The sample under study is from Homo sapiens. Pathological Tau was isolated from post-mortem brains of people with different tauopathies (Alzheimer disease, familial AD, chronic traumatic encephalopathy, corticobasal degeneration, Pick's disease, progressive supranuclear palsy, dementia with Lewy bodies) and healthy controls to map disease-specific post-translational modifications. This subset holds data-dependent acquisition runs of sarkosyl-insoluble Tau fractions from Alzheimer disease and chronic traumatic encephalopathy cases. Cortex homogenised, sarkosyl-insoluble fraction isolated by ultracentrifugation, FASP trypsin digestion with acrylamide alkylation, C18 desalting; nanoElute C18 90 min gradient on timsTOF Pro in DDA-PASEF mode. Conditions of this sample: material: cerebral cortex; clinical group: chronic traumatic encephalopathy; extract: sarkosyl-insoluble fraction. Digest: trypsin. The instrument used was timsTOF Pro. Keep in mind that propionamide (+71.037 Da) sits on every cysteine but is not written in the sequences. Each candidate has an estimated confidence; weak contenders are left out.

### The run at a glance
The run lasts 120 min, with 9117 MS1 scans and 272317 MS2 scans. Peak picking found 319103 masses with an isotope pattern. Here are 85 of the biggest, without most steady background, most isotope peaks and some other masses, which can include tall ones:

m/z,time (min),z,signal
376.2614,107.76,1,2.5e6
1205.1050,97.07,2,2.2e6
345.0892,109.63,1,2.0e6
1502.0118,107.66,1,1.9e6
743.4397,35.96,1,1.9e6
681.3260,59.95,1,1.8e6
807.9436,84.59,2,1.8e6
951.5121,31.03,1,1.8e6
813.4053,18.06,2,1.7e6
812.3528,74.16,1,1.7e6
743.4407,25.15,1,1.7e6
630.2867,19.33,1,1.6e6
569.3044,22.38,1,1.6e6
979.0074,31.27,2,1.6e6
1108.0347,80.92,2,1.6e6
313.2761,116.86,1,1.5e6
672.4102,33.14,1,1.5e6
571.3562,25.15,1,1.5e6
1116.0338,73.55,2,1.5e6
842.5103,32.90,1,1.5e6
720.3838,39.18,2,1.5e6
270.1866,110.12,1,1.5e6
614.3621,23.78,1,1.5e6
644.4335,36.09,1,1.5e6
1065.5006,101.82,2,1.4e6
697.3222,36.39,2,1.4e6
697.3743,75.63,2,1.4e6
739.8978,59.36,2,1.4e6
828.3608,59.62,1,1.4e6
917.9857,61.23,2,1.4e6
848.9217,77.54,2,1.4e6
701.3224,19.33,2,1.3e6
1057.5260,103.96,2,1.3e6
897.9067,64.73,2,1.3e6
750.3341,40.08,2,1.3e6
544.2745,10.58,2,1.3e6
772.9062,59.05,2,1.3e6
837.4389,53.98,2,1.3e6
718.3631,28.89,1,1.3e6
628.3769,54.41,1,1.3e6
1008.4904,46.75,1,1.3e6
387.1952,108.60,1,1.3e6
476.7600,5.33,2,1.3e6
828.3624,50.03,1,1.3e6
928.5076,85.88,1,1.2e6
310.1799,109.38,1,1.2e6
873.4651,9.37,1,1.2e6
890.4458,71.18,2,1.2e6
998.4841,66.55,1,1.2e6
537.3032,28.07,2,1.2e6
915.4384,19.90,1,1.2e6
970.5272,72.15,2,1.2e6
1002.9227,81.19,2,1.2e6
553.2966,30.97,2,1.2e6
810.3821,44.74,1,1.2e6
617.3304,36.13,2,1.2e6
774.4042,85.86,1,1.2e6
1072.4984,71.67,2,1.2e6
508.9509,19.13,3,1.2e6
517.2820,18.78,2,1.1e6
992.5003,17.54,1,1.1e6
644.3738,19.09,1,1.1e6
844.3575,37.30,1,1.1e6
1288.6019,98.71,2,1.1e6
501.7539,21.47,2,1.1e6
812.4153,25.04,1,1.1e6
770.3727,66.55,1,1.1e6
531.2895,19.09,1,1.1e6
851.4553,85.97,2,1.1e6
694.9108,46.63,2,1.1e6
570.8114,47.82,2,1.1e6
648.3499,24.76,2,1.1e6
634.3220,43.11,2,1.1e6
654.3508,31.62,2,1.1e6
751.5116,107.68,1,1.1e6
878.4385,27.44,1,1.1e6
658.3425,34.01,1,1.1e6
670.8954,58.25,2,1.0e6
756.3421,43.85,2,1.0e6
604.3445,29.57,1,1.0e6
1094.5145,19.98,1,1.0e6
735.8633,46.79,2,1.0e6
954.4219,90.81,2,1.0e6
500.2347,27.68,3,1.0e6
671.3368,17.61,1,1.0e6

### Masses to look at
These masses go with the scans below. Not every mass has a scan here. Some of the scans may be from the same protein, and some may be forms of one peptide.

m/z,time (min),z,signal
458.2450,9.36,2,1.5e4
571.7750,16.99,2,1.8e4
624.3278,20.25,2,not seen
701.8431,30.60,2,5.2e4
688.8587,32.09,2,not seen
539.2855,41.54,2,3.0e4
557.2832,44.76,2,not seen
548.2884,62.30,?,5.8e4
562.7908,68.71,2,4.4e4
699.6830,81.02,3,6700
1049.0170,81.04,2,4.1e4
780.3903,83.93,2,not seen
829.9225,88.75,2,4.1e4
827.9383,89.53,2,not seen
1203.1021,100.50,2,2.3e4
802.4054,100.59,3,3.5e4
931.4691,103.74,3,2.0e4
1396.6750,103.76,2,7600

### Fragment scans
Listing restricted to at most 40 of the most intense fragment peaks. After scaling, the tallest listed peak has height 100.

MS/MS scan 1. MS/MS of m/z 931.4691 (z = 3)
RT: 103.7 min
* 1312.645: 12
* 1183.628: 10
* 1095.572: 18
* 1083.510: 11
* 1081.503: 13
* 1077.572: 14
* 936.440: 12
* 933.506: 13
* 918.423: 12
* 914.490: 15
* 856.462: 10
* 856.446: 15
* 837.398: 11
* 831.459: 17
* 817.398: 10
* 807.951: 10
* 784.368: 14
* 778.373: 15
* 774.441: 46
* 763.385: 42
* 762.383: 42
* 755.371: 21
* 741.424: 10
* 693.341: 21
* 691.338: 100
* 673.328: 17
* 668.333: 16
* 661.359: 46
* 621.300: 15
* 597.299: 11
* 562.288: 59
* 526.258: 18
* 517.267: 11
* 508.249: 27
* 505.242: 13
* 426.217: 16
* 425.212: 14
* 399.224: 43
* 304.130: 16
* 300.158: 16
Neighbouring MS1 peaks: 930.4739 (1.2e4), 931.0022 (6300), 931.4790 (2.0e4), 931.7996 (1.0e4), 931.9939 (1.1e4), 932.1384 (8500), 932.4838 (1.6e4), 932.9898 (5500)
Fragment assignments: b3 = 300.158, b4 = 399.224, internal PAGAQ = 425.212, y5-H2O = 505.242, internal PAGAQT = 526.258, b5 = 562.288, b6 = 661.359, y7-H2O = 673.328, y7 = 691.338, y8 = 762.383, b7 = 774.441, b8 = 831.459, b9-H2O = 914.490, b10-H2O = 1077.572, y11 = 1083.510, b10 = 1095.572
Best match: VEAVYVLGTYLWTDVYSAAPAGAQTF
P(correct): 90%
Source protein: Protein-arginine deiminase type-2 (PADI2, Q9Y2J8)

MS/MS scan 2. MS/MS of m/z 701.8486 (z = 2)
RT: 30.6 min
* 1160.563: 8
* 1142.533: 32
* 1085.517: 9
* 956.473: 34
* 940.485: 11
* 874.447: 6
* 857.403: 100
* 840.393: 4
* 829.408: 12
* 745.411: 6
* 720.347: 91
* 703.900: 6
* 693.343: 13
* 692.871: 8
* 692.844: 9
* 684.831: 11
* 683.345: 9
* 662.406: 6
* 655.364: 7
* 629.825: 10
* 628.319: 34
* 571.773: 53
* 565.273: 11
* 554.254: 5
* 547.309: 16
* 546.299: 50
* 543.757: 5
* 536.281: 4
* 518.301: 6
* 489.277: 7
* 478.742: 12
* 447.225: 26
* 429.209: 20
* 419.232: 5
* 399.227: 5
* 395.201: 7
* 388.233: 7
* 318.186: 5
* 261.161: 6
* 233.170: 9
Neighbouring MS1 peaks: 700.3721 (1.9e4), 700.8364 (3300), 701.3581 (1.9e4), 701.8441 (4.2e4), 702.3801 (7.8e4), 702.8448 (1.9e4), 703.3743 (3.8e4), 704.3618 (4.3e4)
Fragment assignments: b2 = 261.161, b3 = 318.186, y3 = 388.233, internal LGEV = 399.227, a4 = 419.232, b7++ = 429.209, b4 = 447.225, y8++ = 478.742, y4 = 489.277, a5 = 518.301, b5 = 546.299, y10++ = 571.773, y11++ = 628.319, b6 = 683.345, p-H2O++ = 692.844, p-NH3++ = 693.343, y6 = 720.347, a7 = 829.408, y7-NH3 = 840.393, b7 = 857.403, y8 = 956.473, y9 = 1085.517, y10 = 1142.533
Best match: FLGEVHCGTNVR
P(correct): 99%
Source protein: Protein-arginine deiminase type-2 (PADI2, Q9Y2J8)

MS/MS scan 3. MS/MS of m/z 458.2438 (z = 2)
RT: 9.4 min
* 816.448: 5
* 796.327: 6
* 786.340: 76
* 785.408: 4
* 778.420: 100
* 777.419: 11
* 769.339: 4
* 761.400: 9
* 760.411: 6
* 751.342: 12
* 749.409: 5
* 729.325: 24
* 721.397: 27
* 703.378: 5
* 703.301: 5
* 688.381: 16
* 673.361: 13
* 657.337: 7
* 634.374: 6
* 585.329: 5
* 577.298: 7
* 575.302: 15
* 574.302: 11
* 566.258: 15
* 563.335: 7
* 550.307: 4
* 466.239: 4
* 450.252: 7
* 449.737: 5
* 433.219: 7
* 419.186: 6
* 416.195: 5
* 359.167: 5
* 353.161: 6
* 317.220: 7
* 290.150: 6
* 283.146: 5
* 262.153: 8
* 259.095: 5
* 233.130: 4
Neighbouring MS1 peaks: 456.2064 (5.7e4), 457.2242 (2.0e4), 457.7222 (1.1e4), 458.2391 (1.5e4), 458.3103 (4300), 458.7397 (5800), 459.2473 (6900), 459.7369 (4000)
Fragment assignments: b4 = 353.161, y3-NH3 = 433.219, p-NH3++ = 449.737, y3 = 450.252, b5 = 466.239, y4 = 563.335, y5 = 634.374, y6-H2O = 703.378, y6 = 721.397, y7-H2O = 760.411, y7-NH3 = 761.400, y7 = 778.420
Best match: HGSALFQR
P(correct): 99%
Source protein: Polyribonucleotide nucleotidyltransferase 1, mitochondrial (PNPT1, Q8TCS8)

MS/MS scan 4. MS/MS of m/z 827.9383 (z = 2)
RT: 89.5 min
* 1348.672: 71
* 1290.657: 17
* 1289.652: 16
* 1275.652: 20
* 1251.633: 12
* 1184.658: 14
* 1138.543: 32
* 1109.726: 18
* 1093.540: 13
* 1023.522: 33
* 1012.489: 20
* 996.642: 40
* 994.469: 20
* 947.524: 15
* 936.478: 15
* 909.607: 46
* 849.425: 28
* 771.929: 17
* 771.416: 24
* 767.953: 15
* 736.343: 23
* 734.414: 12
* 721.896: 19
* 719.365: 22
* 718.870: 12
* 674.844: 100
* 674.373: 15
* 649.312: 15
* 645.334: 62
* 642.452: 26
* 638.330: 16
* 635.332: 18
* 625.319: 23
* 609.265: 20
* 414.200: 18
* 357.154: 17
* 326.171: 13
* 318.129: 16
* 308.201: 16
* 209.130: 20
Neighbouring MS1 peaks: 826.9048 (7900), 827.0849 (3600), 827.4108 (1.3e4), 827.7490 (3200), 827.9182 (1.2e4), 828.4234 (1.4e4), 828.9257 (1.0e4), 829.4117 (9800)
Fragment assignments: y11++ = 645.334, y12++ = 718.870, y6 = 734.414, y8 = 947.524, y11 = 1289.652, y11 isotope = 1290.657
Best match: AFFPNMVNM[Oxidation]IVLDK
P(correct): 90%
Source protein: Protein-arginine deiminase type-2 (PADI2, Q9Y2J8)

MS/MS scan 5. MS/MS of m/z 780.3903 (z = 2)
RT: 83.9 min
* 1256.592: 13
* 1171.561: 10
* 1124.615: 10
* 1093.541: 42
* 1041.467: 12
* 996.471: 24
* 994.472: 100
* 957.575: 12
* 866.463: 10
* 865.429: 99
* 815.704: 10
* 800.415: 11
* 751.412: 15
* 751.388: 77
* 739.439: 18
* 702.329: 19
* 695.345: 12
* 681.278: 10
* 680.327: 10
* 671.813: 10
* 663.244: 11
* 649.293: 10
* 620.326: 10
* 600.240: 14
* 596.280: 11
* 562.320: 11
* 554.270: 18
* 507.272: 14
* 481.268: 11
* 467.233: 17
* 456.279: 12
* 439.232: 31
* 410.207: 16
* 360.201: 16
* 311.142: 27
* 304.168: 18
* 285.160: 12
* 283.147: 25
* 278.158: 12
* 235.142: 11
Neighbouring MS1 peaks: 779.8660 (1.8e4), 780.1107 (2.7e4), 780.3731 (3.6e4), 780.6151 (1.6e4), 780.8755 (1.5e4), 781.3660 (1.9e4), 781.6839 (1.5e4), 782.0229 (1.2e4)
Fragment assignments: b3 = 304.168, y3 = 360.201, internal VFY = 410.207, a4 = 439.232, b4 = 467.233, y4 = 507.272, b6 = 695.345, y11++ = 702.329, y6 = 751.388, y7 = 865.429, y8 = 994.472, y9 = 1093.541, y10 = 1256.592
Best match: GVFYVENPFFGQR
P(correct): 99%
Source protein: Protein-arginine deiminase type-2 (PADI2, Q9Y2J8)

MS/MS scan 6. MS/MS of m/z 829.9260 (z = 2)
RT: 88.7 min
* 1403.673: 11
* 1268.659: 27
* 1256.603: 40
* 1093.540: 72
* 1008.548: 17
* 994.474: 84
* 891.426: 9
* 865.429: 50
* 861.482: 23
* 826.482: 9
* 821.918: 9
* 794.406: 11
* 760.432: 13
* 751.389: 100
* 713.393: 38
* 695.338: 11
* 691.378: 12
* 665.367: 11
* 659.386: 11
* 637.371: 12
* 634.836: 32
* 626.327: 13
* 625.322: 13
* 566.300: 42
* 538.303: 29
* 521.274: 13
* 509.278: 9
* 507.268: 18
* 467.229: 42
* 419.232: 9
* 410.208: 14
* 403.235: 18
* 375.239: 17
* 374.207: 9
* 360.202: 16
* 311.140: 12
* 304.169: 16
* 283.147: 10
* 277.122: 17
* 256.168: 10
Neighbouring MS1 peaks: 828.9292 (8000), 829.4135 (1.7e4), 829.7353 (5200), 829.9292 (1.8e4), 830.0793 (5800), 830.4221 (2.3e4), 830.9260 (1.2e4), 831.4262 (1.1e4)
Relative to scan 5, this peptide measures about 99.07 Da heavier. The peaks in common include that scan's y3, y4, y6, y7, y8, y9 and y10. Shifted by that mass: that scan's b3 to 403.235 (b4 here), b4 to 566.300 (b5 here), b6 to 794.406 (b7 here).
Fragment assignments: b3 = 256.168, internal FY-CO = 283.147, internal FY = 311.140, y3 = 360.202, a4 = 375.239, b4 = 403.235, internal VFY = 410.208, internal GVFY = 467.229, y4 = 507.268, internal VFYV = 509.278, a5 = 538.303, b5 = 566.300, a6 = 637.371, b6 = 665.367, y6 = 751.389, b7 = 794.406, y7 = 865.429, b8-NH3 = 891.426, y8 = 994.474, y9 = 1093.540, y10 = 1256.603, y11 = 1403.673
Best match: VGVFYVENPFFGQR
P(correct): 99%
Source protein: Protein-arginine deiminase type-2 (PADI2, Q9Y2J8)
Likely co-fragmented peptide: FEIPYFTTSGIQVR [z=2] - y6 = 659.386, y7 = 760.432, y8 = 861.482, y9 = 1008.548, y11 = 1268.659

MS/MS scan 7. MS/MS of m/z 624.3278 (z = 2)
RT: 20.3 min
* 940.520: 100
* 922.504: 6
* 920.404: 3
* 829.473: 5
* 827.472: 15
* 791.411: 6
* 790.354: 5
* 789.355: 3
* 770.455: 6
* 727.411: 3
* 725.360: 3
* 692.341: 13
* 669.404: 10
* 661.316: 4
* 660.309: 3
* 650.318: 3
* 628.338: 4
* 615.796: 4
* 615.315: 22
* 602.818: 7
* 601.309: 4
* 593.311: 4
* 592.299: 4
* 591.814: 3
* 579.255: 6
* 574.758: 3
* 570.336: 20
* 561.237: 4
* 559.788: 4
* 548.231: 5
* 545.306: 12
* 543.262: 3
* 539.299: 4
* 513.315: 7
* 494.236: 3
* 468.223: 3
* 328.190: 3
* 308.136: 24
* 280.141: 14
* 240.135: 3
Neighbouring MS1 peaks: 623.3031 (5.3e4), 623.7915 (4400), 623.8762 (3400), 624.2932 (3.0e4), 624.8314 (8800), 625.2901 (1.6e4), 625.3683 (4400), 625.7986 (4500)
Fragment assignments: y5 = 513.315, b6-H2O = 561.237, y6 = 570.336, b6 = 579.255, p-H2O++ = 615.315, b7-H2O = 660.309, y7 = 669.404, y8 = 770.455, y9 = 827.472
Best match: [Formyl]-TGHPGTVGPAGIR
P(correct): 30%
Also possible: something else (70%)
Source protein: Collagen alpha-2(I) chain (COL1A2, P08123), if the peptide is right

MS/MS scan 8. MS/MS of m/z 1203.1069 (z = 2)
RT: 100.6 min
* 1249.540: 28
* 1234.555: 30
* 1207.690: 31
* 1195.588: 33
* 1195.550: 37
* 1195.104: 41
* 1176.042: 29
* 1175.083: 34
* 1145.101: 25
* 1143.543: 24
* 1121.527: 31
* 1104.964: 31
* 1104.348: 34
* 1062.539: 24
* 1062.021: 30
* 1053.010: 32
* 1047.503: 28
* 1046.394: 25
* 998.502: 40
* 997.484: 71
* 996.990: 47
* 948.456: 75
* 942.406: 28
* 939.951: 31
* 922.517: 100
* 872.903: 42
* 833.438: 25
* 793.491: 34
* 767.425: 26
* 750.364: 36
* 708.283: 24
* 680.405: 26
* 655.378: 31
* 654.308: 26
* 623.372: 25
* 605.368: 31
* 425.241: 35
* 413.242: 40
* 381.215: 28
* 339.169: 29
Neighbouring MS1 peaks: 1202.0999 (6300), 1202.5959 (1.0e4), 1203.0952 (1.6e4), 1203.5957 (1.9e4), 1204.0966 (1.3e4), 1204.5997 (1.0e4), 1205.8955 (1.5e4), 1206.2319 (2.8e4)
Fragment assignments: b4 = 413.242, b6-H2O = 605.368, b6 = 623.372, b7 = 680.405, b8 = 793.491, b9 = 922.517, y16-NH3++ = 939.951, y8 = 948.456, y17++ = 996.990, y17++ isotope = 997.484, y18-NH3++ = 1053.010
Best match: GLLEPLGLECTFIDDISAYHK
P(correct): 90%
Source protein: Protein-arginine deiminase type-2 (PADI2, Q9Y2J8)

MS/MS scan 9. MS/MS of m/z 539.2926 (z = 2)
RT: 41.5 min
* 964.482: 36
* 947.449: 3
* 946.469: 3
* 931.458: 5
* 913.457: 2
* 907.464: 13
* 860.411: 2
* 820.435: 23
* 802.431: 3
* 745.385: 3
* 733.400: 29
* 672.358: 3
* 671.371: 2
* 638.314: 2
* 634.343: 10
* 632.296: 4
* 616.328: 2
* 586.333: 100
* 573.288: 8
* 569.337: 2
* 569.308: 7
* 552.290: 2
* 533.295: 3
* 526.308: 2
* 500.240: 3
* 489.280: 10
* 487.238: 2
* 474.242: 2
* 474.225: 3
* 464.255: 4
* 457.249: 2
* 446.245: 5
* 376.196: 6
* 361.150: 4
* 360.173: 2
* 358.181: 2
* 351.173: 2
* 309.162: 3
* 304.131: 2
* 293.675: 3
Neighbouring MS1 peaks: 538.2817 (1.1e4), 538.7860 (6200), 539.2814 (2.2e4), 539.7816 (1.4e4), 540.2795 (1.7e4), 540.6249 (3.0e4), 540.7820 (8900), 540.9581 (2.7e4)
Fragment assignments: y4-H2O = 358.181, y4 = 376.196, b5-H2O = 474.242, y5 = 489.280, y6-NH3 = 569.308, y6 = 586.333, y7 = 733.400, y8-H2O = 802.431, y8 = 820.435, y9 = 907.464, y10-H2O = 946.469, y10 = 964.482
Best match: IGSSFPLSGGR
P(correct): 99%
Source protein: Protein-arginine deiminase type-2 (PADI2, Q9Y2J8)

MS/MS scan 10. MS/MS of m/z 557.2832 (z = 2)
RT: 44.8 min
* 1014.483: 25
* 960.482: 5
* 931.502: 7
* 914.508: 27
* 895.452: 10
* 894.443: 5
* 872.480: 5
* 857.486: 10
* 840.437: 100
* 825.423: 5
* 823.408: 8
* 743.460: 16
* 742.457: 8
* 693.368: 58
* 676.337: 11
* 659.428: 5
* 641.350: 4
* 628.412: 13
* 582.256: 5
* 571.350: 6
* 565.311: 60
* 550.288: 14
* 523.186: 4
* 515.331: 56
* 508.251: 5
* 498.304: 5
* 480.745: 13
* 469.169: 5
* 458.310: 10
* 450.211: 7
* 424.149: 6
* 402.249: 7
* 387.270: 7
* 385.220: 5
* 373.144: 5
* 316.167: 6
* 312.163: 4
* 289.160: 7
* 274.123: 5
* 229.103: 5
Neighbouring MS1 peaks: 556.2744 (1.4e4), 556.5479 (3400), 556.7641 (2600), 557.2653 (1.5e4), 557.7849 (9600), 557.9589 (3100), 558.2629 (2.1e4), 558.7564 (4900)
Fragment assignments: b2 = 274.123, y2 = 289.160, y3-NH3 = 385.220, y3 = 402.249, y4 = 565.311, y5-NH3 = 676.337, y5 = 693.368, y6-NH3 = 823.408, y6 = 840.437, y7 = 1014.483
Best match: VCFQYLNR
P(correct): 99%
Source protein: Protein-arginine deiminase type-2 (PADI2, Q9Y2J8)

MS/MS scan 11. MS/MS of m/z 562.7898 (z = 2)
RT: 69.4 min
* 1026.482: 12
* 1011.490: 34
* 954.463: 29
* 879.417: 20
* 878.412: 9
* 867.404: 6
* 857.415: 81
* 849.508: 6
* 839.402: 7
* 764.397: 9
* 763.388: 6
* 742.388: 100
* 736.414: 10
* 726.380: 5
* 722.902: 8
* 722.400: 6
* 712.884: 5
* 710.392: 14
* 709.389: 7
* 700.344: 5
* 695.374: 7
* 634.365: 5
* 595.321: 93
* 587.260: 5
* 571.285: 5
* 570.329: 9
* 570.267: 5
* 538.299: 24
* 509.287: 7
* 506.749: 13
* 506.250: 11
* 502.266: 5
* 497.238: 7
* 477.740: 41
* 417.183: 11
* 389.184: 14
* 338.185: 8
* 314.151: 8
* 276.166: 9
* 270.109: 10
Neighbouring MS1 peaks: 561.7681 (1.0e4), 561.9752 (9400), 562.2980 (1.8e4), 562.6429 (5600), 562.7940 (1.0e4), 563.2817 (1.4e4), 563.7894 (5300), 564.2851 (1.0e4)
Fragment assignments: internal GPD = 270.109, y2 = 276.166, y8++ = 477.740, y9-H2O++ = 497.238, y9++ = 506.250, y9++ isotope = 506.749, y4 = 538.299, y5 = 595.321, y6 = 742.388, y7-H2O = 839.402, y7 = 857.415, y8 = 954.463, y9 = 1011.490
Best match: LGPDFGYVTR
P(correct): 99%
Source protein: Protein-arginine deiminase type-2 (PADI2, Q9Y2J8) (or a close relative)

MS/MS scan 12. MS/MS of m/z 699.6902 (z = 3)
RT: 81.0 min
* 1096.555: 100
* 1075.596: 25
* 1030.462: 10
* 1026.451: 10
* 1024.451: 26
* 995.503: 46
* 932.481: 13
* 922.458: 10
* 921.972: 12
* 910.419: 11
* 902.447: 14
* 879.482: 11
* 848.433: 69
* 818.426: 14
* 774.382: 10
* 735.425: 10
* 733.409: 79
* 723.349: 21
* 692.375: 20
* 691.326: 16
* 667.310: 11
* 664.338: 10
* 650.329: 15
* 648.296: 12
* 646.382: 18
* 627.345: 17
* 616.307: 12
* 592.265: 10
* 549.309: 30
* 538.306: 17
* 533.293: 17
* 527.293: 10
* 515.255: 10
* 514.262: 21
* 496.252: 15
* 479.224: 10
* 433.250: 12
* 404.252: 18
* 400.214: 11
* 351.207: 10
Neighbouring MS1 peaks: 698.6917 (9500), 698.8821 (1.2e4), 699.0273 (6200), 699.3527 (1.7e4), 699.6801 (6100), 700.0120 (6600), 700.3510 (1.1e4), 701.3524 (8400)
Fragment assignments: y4 = 404.252, b5-H2O = 496.252, b5 = 514.262, y5 = 533.293, b6 = 627.345, y6 = 646.382, y7 = 733.409, y8 = 848.433, b8 = 902.447, y9 = 995.503, y10 = 1096.555
Best match: GQTQVLCTVTFDSLESGIK
P(correct): 99%
Source protein: Polyribonucleotide nucleotidyltransferase 1, mitochondrial (PNPT1, Q8TCS8)

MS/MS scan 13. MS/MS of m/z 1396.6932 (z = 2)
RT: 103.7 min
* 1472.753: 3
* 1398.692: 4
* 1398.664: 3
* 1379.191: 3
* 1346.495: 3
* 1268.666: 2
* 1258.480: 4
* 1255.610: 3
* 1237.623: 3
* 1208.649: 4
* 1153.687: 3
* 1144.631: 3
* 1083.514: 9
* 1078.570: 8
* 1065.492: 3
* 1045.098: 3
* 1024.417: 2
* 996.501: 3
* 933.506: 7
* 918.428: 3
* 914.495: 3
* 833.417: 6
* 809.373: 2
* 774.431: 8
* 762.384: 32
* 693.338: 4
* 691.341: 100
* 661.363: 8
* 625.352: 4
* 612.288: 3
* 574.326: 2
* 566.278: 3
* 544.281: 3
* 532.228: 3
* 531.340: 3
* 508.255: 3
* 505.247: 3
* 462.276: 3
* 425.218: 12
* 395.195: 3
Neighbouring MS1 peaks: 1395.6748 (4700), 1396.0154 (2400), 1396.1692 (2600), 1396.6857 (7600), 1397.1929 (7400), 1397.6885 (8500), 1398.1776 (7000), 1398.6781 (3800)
The same neutral mass as scan 1, at another charge and at about the same time. Shared peaks include that scan's b6, b7, y7, y8 and y11.
Fragment assignments: y3 = 395.195, internal PAGAQ = 425.218, y5-H2O = 505.247, b5-H2O = 544.281, b6 = 661.363, y7 = 691.341, y8 = 762.384, b7 = 774.431, y9 = 833.417, b9-H2O = 914.495, y11-H2O = 1065.492, y11 = 1083.514, b11 = 1208.649, y14 = 1398.664
Best match: VEAVYVLGTYLWTDVYSAAPAGAQTF
P(correct): 90%
Source protein: Protein-arginine deiminase type-2 (PADI2, Q9Y2J8)

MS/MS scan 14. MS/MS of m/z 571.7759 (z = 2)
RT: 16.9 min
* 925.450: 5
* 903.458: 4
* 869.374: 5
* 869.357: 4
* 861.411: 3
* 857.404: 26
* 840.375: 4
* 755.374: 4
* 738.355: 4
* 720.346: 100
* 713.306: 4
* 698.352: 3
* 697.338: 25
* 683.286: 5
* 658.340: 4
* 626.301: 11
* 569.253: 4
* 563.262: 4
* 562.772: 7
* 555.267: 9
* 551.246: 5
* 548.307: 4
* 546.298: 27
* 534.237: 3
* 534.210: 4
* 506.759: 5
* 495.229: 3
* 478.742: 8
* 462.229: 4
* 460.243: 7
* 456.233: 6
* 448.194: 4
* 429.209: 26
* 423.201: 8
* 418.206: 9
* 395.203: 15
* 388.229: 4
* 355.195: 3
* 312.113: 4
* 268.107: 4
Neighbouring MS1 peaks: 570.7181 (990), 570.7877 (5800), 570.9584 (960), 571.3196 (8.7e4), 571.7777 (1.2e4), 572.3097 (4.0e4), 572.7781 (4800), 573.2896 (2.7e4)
Compared with scan 2, the neutral mass is about 260.15 Da lighter. Recurring here: that scan's y3, y6 and y8++. Moved by the same mass: that scan's b6 to 423.201 (b4 here).
Fragment assignments: internal HC = 312.113, y3 = 388.229, a4 = 395.203, b4 = 423.201, y7++ = 429.209, y8++ = 478.742, y5 = 546.298, p-H2O++ = 562.772, p-NH3++ = 563.262, y6 = 720.346, y7-NH3 = 840.375, y7 = 857.404, b8 = 869.357
Best match: GEVHCGTNVR
P(correct): 99%
Source protein: Protein-arginine deiminase type-2 (PADI2, Q9Y2J8) (or a close relative)

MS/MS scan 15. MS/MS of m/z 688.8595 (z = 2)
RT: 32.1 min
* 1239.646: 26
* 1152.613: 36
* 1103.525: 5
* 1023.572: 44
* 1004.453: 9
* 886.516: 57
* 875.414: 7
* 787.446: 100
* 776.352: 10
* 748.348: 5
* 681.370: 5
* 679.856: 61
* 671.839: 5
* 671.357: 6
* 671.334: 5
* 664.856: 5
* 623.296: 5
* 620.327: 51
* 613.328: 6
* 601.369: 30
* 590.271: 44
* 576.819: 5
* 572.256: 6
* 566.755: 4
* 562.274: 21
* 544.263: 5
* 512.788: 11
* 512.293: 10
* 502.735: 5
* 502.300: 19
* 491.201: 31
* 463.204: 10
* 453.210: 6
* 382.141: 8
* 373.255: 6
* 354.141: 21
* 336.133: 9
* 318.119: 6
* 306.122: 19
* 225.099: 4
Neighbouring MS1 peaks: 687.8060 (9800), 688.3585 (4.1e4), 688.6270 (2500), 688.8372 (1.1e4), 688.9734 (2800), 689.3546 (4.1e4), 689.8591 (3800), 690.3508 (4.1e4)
Fragment assignments: b2 = 225.099, b3-H2O = 336.133, b3 = 354.141, y3 = 373.255, internal SEHV = 453.210, a4 = 463.204, b4 = 491.201, y4 = 502.300, b8++ = 502.735, y8++ = 512.293, a5 = 562.274, b5-H2O = 572.256, y9++ = 576.819, b5 = 590.271, y5 = 601.369, y10++ = 620.327, p-H2O++ = 679.856, b6 = 776.352, y6 = 787.446, b7 = 875.414, y7 = 886.516, b8 = 1004.453, y8 = 1023.572, b9 = 1103.525, y9 = 1152.613, y10 = 1239.646
Best match: HSEHVWVEVVR
P(correct): 99%
Source protein: Protein-arginine deiminase type-2 (PADI2, Q9Y2J8)

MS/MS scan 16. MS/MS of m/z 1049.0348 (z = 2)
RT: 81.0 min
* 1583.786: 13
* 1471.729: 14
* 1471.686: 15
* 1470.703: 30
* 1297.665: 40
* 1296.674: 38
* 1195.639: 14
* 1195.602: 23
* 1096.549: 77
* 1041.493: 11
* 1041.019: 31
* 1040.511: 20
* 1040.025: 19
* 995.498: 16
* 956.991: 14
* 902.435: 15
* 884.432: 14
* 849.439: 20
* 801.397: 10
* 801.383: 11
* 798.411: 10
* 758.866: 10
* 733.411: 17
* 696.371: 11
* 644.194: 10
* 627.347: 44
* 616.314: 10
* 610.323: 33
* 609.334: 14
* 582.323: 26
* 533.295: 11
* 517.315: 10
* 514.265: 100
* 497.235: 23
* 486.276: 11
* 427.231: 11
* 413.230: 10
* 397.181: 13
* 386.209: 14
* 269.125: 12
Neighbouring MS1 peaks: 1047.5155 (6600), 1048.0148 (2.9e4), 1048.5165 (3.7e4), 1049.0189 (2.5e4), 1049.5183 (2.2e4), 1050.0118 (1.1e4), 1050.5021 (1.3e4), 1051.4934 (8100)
The same neutral mass as scan 12, at another charge and at about the same time. Shared peaks include scan 12's b5, b6, b8, y5, y7, y9 and y10.
Fragment assignments: b3-H2O = 269.125, b4-H2O = 397.181, b5-NH3 = 497.235, b5 = 514.265, y5 = 533.295, b6-H2O = 609.334, b6-NH3 = 610.323, b6 = 627.347, y7 = 733.411, b7 = 801.397, b8-H2O = 884.432, b8 = 902.435, y9 = 995.498, p-H2O++ = 1040.025, p-NH3++ = 1040.511, p-NH3++ isotope = 1041.019, y10 = 1096.549, y11 = 1195.639, y12 = 1296.674, y13 = 1470.703, y14 = 1583.786
Best match: GQTQVLCTVTFDSLESGIK
P(correct): 90%
Source protein: Polyribonucleotide nucleotidyltransferase 1, mitochondrial (PNPT1, Q8TCS8)

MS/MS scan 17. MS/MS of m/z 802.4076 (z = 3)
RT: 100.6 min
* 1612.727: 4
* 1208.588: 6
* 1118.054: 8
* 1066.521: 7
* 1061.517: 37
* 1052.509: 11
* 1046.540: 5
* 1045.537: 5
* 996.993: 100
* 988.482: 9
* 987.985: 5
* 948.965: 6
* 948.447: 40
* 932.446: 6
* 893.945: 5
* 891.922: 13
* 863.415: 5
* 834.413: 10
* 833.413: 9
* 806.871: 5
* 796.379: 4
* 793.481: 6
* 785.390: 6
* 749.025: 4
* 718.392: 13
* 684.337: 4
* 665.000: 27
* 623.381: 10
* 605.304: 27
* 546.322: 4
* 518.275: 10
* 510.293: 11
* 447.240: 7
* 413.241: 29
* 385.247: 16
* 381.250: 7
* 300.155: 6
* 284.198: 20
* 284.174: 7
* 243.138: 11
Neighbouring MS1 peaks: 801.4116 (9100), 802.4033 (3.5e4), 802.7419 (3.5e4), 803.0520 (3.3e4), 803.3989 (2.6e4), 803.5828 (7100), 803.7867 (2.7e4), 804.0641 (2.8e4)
The same neutral mass as scan 8, at another charge and at about the same time. Recurring here: scan 8's b4, b6, b8, y8 and y17++.
Fragment assignments: y2 = 284.174, b3 = 284.198, internal GLE = 300.155, internal PLGL = 381.250, a4 = 385.247, b4 = 413.241, y3 = 447.240, b5 = 510.293, y4 = 518.275, y5 = 605.304, b6 = 623.381, internal PLGLEC = 684.337, y6 = 718.392, b8 = 793.481, y13++ = 806.871, y7 = 833.413, y7 isotope = 834.413, y14++ = 863.415, y15++ = 891.922, y8 = 948.447, y17-H2O++ = 987.985, y17-NH3++ = 988.482, y17++ = 996.993, y18-H2O++ = 1052.509, y9 = 1061.517, y19++ = 1118.054, y10 = 1208.588, y13 = 1612.727
Best match: GLLEPLGLECTFIDDISAYHK
P(correct): 99%
Source protein: Protein-arginine deiminase type-2 (PADI2, Q9Y2J8)

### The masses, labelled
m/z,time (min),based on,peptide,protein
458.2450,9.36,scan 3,HGSALFQR,PNPT1
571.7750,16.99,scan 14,GEVHCGTNVR,PADI2 (or a close relative)
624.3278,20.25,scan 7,[Formyl]-TGHPGTVGPAGIR (only a guess),"COL1A2, if the peptide is right"
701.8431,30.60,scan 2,FLGEVHCGTNVR,PADI2
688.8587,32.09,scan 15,HSEHVWVEVVR,PADI2
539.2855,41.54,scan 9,IGSSFPLSGGR,PADI2
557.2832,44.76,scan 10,VCFQYLNR,PADI2
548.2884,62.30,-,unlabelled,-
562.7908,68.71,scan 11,LGPDFGYVTR,PADI2 (or a close relative)
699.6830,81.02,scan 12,GQTQVLCTVTFDSLESGIK,PNPT1
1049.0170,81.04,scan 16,GQTQVLCTVTFDSLESGIK,PNPT1
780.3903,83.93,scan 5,GVFYVENPFFGQR,PADI2
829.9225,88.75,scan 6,VGVFYVENPFFGQR,PADI2
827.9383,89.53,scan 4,AFFPNMVNM[Oxidation]IVLDK,PADI2
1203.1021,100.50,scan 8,GLLEPLGLECTFIDDISAYHK,PADI2
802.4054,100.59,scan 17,GLLEPLGLECTFIDDISAYHK,PADI2
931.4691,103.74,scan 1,VEAVYVLGTYLWTDVYSAAPAGAQTF,PADI2
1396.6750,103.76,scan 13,VEAVYVLGTYLWTDVYSAAPAGAQTF,PADI2

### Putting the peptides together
- Scans 1, 2, 4, 5, 6, 8, 9, 10, 11, 13, 14, 15 and 17: 11 peptides of Protein-arginine deiminase type-2 (PADI2, Q9Y2J8). These scans cover residues 15-40, 44-54, 212-225, 337-344, 386-395, 431-441, 583-596 and 620-652 of its 665 residues. 2 of the peptides could also come from a close relative.
- Scans 3, 12 and 16: 2 peptides of Polyribonucleotide nucleotidyltransferase 1, mitochondrial (PNPT1, Q8TCS8). These scans cover residues 381-407 of its 783 residues.